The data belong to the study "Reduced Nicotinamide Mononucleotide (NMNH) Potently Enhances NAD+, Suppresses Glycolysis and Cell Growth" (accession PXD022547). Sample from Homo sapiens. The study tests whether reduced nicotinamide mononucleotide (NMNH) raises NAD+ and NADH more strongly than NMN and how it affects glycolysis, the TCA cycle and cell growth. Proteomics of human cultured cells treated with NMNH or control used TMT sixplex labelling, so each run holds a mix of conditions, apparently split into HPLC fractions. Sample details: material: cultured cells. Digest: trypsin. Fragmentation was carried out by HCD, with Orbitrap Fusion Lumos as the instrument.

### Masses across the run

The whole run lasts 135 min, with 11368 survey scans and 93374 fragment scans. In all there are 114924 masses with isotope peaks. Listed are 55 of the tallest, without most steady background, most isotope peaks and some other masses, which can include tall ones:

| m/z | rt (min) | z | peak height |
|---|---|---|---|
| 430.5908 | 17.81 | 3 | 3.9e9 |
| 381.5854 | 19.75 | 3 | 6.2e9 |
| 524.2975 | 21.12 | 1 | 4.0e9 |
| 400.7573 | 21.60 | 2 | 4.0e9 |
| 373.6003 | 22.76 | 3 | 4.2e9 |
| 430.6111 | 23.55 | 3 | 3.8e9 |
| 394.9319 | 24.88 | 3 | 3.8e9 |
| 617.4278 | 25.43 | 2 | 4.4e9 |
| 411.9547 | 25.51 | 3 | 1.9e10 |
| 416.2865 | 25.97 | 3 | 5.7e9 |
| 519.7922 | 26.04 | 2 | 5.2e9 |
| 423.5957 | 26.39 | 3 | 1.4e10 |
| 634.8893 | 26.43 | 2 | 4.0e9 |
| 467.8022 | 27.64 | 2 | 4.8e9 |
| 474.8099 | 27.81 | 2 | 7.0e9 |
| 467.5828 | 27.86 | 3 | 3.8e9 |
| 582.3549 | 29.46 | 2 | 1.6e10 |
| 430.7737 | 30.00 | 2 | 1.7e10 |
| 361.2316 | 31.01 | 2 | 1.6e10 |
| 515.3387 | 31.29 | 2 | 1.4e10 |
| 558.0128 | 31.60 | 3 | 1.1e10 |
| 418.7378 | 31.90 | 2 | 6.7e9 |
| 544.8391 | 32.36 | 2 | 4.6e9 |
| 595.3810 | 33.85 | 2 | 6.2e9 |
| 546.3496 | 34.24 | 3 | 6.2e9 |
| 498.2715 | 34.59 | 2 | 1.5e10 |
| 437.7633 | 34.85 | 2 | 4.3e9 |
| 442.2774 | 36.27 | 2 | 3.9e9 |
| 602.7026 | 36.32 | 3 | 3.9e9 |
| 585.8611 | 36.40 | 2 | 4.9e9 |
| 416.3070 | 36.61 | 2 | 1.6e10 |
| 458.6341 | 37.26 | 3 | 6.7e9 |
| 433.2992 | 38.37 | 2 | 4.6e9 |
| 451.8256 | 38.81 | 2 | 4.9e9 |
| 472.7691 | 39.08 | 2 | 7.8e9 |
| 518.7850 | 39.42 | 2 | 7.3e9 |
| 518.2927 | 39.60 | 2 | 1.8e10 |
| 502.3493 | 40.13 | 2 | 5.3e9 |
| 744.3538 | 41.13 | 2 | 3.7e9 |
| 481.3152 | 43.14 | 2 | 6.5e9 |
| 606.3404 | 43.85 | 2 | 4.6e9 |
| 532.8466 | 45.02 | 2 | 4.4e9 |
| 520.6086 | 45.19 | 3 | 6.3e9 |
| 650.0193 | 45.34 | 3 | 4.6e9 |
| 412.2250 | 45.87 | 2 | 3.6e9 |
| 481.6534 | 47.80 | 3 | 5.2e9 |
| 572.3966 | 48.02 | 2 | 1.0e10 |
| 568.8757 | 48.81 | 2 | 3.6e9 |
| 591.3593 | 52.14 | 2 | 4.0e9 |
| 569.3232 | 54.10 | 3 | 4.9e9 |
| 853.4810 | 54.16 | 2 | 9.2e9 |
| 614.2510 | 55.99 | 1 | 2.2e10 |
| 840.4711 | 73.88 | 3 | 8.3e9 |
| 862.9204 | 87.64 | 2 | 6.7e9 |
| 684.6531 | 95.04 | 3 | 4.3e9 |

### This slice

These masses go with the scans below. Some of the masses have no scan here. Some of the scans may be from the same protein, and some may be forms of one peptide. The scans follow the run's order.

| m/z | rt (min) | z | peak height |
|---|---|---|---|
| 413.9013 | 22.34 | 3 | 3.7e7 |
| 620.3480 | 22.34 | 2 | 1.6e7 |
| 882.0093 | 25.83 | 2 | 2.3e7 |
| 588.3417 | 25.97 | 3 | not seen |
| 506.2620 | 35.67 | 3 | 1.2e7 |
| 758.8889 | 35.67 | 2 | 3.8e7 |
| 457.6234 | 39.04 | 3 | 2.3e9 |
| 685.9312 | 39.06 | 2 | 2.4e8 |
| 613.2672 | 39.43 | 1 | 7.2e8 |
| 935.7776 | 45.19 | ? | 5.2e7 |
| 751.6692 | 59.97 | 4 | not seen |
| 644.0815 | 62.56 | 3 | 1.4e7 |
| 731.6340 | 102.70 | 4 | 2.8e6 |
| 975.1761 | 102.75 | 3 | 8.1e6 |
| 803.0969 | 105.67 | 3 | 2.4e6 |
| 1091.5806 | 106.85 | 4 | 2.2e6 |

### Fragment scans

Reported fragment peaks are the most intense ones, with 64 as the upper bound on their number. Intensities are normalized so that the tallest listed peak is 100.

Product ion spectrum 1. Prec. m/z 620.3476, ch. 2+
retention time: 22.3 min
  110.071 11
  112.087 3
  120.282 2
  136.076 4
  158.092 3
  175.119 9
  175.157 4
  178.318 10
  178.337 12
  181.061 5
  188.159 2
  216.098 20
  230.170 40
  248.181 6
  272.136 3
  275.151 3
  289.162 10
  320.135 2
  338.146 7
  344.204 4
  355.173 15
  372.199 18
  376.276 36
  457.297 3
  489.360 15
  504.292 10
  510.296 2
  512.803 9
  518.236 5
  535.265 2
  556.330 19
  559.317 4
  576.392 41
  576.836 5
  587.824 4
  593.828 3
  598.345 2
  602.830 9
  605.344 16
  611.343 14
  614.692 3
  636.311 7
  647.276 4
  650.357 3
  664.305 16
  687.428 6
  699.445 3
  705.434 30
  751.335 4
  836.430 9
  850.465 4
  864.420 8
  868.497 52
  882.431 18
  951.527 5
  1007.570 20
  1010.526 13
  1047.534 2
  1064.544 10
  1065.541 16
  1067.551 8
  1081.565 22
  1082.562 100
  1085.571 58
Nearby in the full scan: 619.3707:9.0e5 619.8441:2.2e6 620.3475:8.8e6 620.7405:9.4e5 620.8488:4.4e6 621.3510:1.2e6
Top hit: SQRYESLK[TMT6plex] (confidence 99%)
Protein: Large ribosomal subunit protein eL29 (RPL29, P47914)
Fragment ions:
R-17 immonium: 112.087
Y immonium: 136.076
b_2: 216.098
whole tag: 230.170
a_3: 344.204
b_3-17: 355.173
b_3: 372.199
y_1: 376.276
y_2: 489.360
y_6-17^2+: 504.292
y_6^2+: 512.803
b_4-17: 518.236
b_4: 535.265
y_3: 576.392
y_7^2+: 576.836
precursor-18^2+: 611.343
a_5: 636.311
b_5-17: 647.276
b_5: 664.305
y_4-18: 687.428
y_4: 705.434
b_6: 751.335
a_7: 836.430
b_7: 864.420
y_5: 868.497
y_6-17: 1007.570

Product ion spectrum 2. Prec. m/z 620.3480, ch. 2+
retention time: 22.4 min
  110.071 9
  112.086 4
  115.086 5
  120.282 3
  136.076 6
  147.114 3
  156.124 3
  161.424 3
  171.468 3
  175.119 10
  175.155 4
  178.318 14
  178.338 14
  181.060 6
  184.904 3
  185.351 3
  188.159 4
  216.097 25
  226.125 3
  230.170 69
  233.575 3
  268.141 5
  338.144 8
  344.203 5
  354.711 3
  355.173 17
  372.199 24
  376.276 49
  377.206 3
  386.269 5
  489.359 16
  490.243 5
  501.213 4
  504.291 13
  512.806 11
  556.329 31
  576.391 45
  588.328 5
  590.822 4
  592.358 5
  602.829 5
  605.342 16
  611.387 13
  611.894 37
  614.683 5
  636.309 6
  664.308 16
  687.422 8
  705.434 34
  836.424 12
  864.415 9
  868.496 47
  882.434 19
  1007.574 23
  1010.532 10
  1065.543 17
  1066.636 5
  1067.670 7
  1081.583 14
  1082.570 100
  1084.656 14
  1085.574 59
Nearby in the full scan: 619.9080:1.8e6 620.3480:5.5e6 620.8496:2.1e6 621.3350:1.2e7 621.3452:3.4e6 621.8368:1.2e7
Same precursor as scan 1 and at about the same time. Shared peaks include scan 1's b_5, b_7, y_1, y_2, y_3, y_4, y_5 and y_6^2+.
Top hit: SQRYESLK[TMT6plex] (confidence 99%)
Protein: Large ribosomal subunit protein eL29 (RPL29, P47914)
Fragment ions:
R-17 immonium: 112.086
Y immonium: 136.076
b_2: 216.097
whole tag: 230.170
a_3: 344.203
b_3-17: 355.173
b_3: 372.199
y_1: 376.276
y_2: 489.359
y_6-17^2+: 504.291
y_6^2+: 512.806
y_3: 576.391
a_5: 636.309
b_5: 664.308
y_4-18: 687.422
y_4: 705.434
a_7: 836.424
b_7: 864.415
y_5: 868.496
y_6-17: 1007.574

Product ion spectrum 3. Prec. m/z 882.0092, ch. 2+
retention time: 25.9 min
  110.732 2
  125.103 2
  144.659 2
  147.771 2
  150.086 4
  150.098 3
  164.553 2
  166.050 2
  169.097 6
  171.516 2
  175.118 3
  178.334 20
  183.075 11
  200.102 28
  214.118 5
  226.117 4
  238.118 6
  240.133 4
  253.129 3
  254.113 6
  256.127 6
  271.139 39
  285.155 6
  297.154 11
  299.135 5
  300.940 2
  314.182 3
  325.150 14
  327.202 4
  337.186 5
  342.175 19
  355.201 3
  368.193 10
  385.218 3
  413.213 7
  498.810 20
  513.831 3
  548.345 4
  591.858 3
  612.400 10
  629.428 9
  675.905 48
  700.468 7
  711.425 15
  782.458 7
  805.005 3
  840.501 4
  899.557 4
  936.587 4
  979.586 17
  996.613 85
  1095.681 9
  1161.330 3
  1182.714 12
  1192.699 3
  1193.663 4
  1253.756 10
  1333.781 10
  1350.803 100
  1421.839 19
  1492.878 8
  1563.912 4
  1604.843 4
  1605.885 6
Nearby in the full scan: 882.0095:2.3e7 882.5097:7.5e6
Top hit: AQAAAPASVPAQAPK[TMT6plex]R (confidence 99%)
Protein: Large ribosomal subunit protein eL29 (RPL29, P47914)
Fragment ions:
AP internal: 169.097
y_1: 175.118
b_2-17: 183.075
b_2: 200.102
AAA internal: 214.118
PAS-18 internal: 238.118
AAP internal: 240.133
b_3-18: 253.129
b_3-17: 254.113
PAS internal: 256.127
b_3: 271.139
PAQ internal: 297.154
a_4: 314.182
b_4-17: 325.150
b_4: 342.175
PAQA internal: 368.193
a_5: 385.218
b_5: 413.213
y_8^2+: 548.345
y_9^2+: 591.858
y_3-17: 612.400
y_3: 629.428
y_11^2+: 675.905
y_4: 700.468
y_12^2+: 711.425
y_14^2+: 782.458
y_6: 899.557
y_7-17: 979.586
y_7: 996.613
y_8: 1095.681
y_9: 1182.714
y_10: 1253.756
y_11-17: 1333.781
y_11: 1350.803
y_12: 1421.839
y_13: 1492.878
y_14: 1563.912

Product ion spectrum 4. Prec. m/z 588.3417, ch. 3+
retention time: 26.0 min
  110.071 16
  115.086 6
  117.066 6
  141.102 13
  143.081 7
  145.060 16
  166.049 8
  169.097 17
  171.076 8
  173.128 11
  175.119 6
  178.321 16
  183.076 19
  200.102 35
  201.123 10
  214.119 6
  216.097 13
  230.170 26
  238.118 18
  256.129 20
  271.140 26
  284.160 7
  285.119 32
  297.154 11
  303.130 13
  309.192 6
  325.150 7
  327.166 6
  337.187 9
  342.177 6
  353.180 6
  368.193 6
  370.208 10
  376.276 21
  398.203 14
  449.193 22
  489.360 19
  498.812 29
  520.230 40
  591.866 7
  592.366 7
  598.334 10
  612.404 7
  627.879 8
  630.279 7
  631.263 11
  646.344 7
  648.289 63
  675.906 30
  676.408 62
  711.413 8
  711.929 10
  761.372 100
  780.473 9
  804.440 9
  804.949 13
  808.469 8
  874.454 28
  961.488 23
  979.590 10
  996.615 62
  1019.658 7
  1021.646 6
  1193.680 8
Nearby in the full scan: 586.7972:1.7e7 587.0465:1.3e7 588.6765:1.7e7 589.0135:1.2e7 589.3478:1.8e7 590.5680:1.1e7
The same neutral mass as scan 3, in a different charge state and at about the same time. Recurring here: that scan's b_2, b_3, b_4, y_1, y_7, y_9^2+ and y_11^2+.
Top hit: AQAAAPASVPAQAPK[TMT6plex]R (confidence 90%)
Protein: Large ribosomal subunit protein eL29 (RPL29, P47914)
Fragment ions:
y_1: 175.119
b_2-17: 183.076
b_2: 200.102
AAA internal: 214.119
whole tag: 230.170
PAS-18 internal: 238.118
PAS internal: 256.129
b_3: 271.140
SVP internal: 284.160
PAQ internal: 297.154
b_4-17: 325.150
APAS internal: 327.166
b_4: 342.177
PAQA internal: 368.193
y_7^2+: 498.812
y_9^2+: 591.866
y_9^2+ 13C: 592.366
y_3-17: 612.404
y_11^2+: 675.906
y_7-17: 979.590
y_7: 996.615

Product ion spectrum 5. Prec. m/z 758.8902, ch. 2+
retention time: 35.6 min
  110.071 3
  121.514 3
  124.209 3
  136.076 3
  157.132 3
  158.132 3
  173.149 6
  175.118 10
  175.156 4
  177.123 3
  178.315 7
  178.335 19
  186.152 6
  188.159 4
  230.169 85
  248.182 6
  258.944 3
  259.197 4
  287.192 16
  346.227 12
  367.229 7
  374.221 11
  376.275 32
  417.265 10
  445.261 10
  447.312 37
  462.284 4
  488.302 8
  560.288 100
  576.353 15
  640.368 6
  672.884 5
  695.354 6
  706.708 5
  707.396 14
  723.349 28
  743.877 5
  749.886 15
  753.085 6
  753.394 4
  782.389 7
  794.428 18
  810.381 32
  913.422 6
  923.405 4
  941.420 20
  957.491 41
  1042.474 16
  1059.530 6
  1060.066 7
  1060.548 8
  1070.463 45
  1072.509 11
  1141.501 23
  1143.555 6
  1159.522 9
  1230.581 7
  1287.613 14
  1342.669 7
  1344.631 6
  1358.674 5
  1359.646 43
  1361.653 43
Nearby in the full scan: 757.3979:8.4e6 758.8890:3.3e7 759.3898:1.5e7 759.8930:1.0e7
Top hit: [TMT6plex]-GSADYSMEAK[TMT6plex] (confidence 99%)
Protein: Transducin-like enhancer protein 3 (TLE3, Q04726)
Fragment ions:
Y immonium: 136.076
whole tag: 230.169
a_1: 259.197
b_1: 287.192
a_2: 346.227
b_2: 374.221
y_1: 376.275
a_3: 417.265
b_3: 445.261
y_2: 447.312
b_4: 560.288
y_3: 576.353
a_5: 695.354
y_4: 707.396
b_5: 723.349
precursor-18^2+: 749.886
a_6: 782.389
y_5: 794.428
b_6: 810.381
a_7: 913.422
b_7-18: 923.405
b_7: 941.420
y_6: 957.491
a_8: 1042.474
b_8: 1070.463
y_7: 1072.509
b_9: 1141.501
y_8: 1143.555
y_9: 1230.581

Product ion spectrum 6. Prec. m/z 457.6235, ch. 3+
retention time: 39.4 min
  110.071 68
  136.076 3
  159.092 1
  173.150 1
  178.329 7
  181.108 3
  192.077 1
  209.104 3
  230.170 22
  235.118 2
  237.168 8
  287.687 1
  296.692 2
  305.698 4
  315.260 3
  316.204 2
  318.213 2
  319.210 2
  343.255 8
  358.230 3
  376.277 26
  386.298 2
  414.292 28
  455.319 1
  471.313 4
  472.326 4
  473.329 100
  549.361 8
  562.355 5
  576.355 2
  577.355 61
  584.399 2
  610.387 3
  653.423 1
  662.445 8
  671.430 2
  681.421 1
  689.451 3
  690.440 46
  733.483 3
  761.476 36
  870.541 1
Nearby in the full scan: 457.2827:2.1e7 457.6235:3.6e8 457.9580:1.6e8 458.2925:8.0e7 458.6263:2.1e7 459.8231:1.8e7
Top hit: [TMT6plex]-LAYIAHPK[TMT6plex] (confidence 99%)
Protein: Large ribosomal subunit protein eL29 (RPL29, P47914)
Fragment ions:
H immonium: 110.071
Y immonium: 136.076
AH-28 internal: 181.108
AH internal: 209.104
whole tag: 230.170
HP internal: 235.118
y_2^2+: 237.168
y_3^2+: 305.698
a_1: 315.260
b_1: 343.255
y_1: 376.277
a_2: 386.298
b_2: 414.292
y_2-18: 455.319
y_2: 473.329
a_3: 549.361
b_3: 577.355
y_3: 610.387
a_4: 662.445
y_4: 681.421
b_4: 690.440
a_5: 733.483
b_5: 761.476

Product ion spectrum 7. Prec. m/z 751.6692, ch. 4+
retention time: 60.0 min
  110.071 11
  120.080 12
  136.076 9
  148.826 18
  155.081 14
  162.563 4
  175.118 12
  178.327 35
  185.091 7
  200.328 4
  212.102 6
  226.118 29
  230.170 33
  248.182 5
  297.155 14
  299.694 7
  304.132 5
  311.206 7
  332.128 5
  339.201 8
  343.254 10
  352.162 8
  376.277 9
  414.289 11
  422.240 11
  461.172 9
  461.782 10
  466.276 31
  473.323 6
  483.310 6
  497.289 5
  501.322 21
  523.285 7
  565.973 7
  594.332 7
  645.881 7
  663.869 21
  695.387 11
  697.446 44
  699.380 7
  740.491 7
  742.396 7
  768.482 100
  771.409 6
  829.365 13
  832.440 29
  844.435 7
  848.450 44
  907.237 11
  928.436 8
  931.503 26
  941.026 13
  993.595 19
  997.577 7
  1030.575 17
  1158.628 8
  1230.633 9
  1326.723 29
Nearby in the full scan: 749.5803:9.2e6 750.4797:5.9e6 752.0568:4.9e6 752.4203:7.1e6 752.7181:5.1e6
Top hit: [TMT6plex]-LASPVAPGALTTPGGSAPAQVVHTQPPPR (confidence 99%)
Protein: E1A-binding protein p400 (EP400, Q96L91)
Fragment ions:
H immonium: 110.071
PG internal: 155.081
y_1: 175.118
SP internal: 185.091
PGG internal: 212.102
QP internal: 226.118
whole tag: 230.170
PAQ internal: 297.155
PGAL internal: 339.201
b_1: 343.254
b_2: 414.289
PVAPG internal: 422.240
y_4: 466.276
a_3: 473.323
b_3-18: 483.310
b_3: 501.322
y_17^3+: 565.973
y_5: 594.332
y_12^2+: 663.869
y_6: 695.387
b_5: 697.446
y_13^2+: 699.380
b_6: 768.482
y_15^2+: 771.409
y_7: 832.440
y_17^2+: 848.450
y_8: 931.503
b_9: 993.595
y_9: 1030.575
y_10: 1158.628
y_12: 1326.723

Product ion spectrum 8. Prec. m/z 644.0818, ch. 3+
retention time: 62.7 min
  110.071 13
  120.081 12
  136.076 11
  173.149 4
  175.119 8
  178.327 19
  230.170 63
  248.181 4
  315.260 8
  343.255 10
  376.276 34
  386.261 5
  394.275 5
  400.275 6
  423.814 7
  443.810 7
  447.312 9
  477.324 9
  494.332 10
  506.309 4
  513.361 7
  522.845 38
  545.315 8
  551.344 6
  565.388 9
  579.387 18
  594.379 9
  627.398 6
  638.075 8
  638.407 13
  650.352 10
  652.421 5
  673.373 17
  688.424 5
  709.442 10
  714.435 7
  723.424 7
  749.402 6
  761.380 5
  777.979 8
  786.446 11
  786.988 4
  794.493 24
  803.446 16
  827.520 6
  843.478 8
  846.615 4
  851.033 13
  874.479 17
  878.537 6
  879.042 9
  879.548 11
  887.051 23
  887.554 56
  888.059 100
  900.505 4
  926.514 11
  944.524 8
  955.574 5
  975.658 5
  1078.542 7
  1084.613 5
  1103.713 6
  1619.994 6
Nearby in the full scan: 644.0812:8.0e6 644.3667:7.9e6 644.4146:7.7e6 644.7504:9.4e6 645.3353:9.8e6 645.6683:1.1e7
Top hit: QK[TMT6plex]EVEQLIK[TMT6plex]K[TMT6plex] (confidence 30%)
Protein: Proteasome subunit alpha type-4 (PSMA4, P25789), if the peptide is right
Fragment ions:
whole tag: 230.170
y_1: 376.276
y_3^2+: 423.814
precursor-18^3+: 638.075
precursor-17^3+: 638.407
b_4: 714.435
b_9^2+: 777.979
b_5: 843.478
y_3: 846.615
b_7: 1084.613

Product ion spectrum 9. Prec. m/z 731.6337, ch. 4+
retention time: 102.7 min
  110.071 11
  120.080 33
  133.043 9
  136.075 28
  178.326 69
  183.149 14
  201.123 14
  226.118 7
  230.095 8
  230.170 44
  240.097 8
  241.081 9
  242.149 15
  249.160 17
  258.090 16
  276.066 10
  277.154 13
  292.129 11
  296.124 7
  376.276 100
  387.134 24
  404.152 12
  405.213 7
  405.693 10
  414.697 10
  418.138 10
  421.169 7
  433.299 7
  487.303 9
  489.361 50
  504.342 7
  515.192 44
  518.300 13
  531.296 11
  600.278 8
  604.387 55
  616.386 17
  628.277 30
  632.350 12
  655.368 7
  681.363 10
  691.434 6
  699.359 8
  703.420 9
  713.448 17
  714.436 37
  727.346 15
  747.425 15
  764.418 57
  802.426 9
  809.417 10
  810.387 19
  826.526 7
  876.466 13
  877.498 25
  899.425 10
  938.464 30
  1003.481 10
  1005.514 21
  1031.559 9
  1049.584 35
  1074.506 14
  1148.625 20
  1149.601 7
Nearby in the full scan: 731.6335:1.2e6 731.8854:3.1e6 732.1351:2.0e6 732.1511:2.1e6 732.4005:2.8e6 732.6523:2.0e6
Top hit: YLLQYQEPIPC[Carbamidomethyl]EQLVTALC[Carbamidomethyl]DIK[TMT6plex] (confidence 99%)
Protein: Proteasome subunit alpha type-4 (PSMA4, P25789)
Fragment ions:
C(cam) immonium: 133.043
Y immonium: 136.075
whole tag: 230.170
a_2: 249.160
b_2: 277.154
y_1: 376.276
PC[Carbamidomethyl]E internal: 387.134
LQY internal: 405.213
C[Carbamidomethyl]EQ internal: 418.138
YQE internal: 421.169
y_2: 489.361
PC[Carbamidomethyl]EQ internal: 515.192
b_4: 518.300
y_3: 604.387
PC[Carbamidomethyl]EQL internal: 628.277
b_5: 681.363
PC[Carbamidomethyl]EQLV internal: 727.346
y_4: 764.418
b_6: 809.417
y_5: 877.498
b_7: 938.464
y_7: 1049.584

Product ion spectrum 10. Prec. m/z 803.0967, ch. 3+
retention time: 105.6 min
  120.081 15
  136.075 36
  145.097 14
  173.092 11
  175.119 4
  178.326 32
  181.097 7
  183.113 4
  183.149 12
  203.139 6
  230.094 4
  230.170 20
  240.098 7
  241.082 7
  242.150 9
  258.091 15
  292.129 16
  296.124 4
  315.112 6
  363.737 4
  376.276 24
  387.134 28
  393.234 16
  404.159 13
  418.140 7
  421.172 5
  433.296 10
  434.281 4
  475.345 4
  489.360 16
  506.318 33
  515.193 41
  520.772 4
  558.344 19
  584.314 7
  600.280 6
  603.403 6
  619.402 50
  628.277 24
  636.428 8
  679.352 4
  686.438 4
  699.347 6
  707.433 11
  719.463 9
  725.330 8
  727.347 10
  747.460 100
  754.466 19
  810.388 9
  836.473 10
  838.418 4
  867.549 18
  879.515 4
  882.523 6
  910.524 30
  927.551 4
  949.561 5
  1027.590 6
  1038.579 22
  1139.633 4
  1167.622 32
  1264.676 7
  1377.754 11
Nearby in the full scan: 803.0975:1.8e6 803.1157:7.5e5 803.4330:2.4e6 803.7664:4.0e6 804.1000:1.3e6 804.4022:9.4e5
Top hit: [TMT6plex]-YLLQYQEPIPC[Carbamidomethyl]EQLVTAL (confidence 99%)
Protein: Proteasome subunit alpha type-4 (PSMA4, P25789)
Fragment ions:
Y immonium: 136.075
y_2: 203.139
whole tag: 230.170
PC[Carbamidomethyl]E internal: 387.134
b_1: 393.234
C[Carbamidomethyl]EQ internal: 418.140
YQE internal: 421.172
b_2: 506.318
PC[Carbamidomethyl]EQ internal: 515.193
b_3: 619.402
PC[Carbamidomethyl]EQL internal: 628.277
a_4: 719.463
PIPC[Carbamidomethyl]EQ internal: 725.330
PC[Carbamidomethyl]EQLV internal: 727.347
b_4: 747.460
a_5: 882.523
b_5: 910.524
b_6: 1038.579
a_7: 1139.633
b_7: 1167.622
b_8: 1264.676
b_9: 1377.754

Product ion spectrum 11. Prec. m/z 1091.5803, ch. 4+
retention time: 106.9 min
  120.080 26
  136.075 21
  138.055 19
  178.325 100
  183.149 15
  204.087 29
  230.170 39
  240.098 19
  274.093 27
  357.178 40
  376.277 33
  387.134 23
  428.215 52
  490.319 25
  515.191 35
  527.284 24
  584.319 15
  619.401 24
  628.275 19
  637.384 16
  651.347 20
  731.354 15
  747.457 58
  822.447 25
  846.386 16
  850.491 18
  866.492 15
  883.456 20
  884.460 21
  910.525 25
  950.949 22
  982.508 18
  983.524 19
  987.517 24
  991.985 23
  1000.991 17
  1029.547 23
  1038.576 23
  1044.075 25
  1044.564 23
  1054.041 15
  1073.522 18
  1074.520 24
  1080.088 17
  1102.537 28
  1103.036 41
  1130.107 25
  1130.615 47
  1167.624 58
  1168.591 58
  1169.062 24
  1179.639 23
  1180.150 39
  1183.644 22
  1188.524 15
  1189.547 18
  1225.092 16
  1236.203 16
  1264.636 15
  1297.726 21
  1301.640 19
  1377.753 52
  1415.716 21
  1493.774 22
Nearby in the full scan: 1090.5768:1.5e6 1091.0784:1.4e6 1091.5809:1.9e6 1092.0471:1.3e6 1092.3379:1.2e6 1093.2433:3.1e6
Top hit: [TMT6plex]-YLLQYQEPIPC[Carbamidomethyl]EQLVTALC[Carbamidomethyl]DIK[TMT6plex]Q[Deamidated]AYTQFGGK[TMT6plex] (confidence 40%) / [TMT6plex]-YLLQYQEPIPC[Carbamidomethyl]EQ[Deamidated]LVTALC[Carbamidomethyl]DIK[TMT6plex]QAYTQFGGK[TMT6plex] (confidence 35%) / [TMT6plex]-YLLQYQEPIPC[Carbamidomethyl]EQLVTALC[Carbamidomethyl]DIK[TMT6plex]QAYTQFGGK[TMT6plex] via the M+1 peak (confidence 15%)
The 1 Da shift has two readings: isotope or deamidation.
Protein: Proteasome subunit alpha type-4 (PSMA4, P25789)
Fragment ions (best match):
F immonium: 120.080
Y immonium: 136.075
whole tag: 230.170
y_1: 376.277
PC[Carbamidomethyl]E internal: 387.134
y_3: 490.319
PC[Carbamidomethyl]EQ internal: 515.191
b_3: 619.401
PC[Carbamidomethyl]EQL internal: 628.275
y_4: 637.384
b_4: 747.457
y_11^2+: 850.491
y_6: 866.492
b_5: 910.525
y_7: 1029.547
b_6: 1038.576
y_14^2+: 1044.564
y_15^2+: 1080.088
y_16^2+: 1130.615
b_7: 1167.624
y_17^2+: 1180.150
b_9: 1377.753
y_22^2+: 1493.774

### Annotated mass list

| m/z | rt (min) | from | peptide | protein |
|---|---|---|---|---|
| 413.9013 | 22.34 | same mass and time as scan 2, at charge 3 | SQRYESLK[TMT6plex] | RPL29 |
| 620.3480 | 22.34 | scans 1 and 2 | SQRYESLK[TMT6plex] | RPL29 |
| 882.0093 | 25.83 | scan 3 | AQAAAPASVPAQAPK[TMT6plex]R | RPL29 |
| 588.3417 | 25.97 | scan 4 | AQAAAPASVPAQAPK[TMT6plex]R | RPL29 |
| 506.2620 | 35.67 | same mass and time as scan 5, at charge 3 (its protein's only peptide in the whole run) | [TMT6plex]-GSADYSMEAK[TMT6plex] | TLE3 (rests on one peptide) |
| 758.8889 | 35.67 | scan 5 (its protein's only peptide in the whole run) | [TMT6plex]-GSADYSMEAK[TMT6plex] | TLE3 (rests on one peptide) |
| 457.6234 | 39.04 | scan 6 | [TMT6plex]-LAYIAHPK[TMT6plex] | RPL29 |
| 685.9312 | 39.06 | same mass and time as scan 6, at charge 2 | [TMT6plex]-LAYIAHPK[TMT6plex] | RPL29 |
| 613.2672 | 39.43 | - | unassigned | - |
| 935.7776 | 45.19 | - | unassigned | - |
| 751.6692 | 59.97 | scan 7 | [TMT6plex]-LASPVAPGALTTPGGSAPAQVVHTQPPPR | EP400 |
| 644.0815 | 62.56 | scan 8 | QK[TMT6plex]EVEQLIK[TMT6plex]K[TMT6plex] (only a guess) | PSMA4, if the peptide is right |
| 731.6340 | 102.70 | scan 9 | YLLQYQEPIPC[Carbamidomethyl]EQLVTALC[Carbamidomethyl]DIK[TMT6plex] | PSMA4 |
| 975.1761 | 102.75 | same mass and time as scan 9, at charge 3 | YLLQYQEPIPC[Carbamidomethyl]EQLVTALC[Carbamidomethyl]DIK[TMT6plex] | PSMA4 |
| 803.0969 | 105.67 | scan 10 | [TMT6plex]-YLLQYQEPIPC[Carbamidomethyl]EQLVTAL | PSMA4 |
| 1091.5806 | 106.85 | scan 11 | [TMT6plex]-YLLQYQEPIPC[Carbamidomethyl]EQLVTALC[Carbamidomethyl]DIK[TMT6plex]Q[Deamidated]AYTQFGGK[TMT6plex] (uncertain) | PSMA4 |

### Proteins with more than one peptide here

- Scans 1, 2, 3, 4 and 6: 3 peptides of Large ribosomal subunit protein eL29 (RPL29, P47914). These scans cover residues 26-33, 96-103 and 135-150 of its 159 residues.
- Scans 9, 10 and 11: 3 peptides of Proteasome subunit alpha type-4 (PSMA4, P25789). These scans cover residues 97-127 of its 261 residues. Scan 8 may belong here too.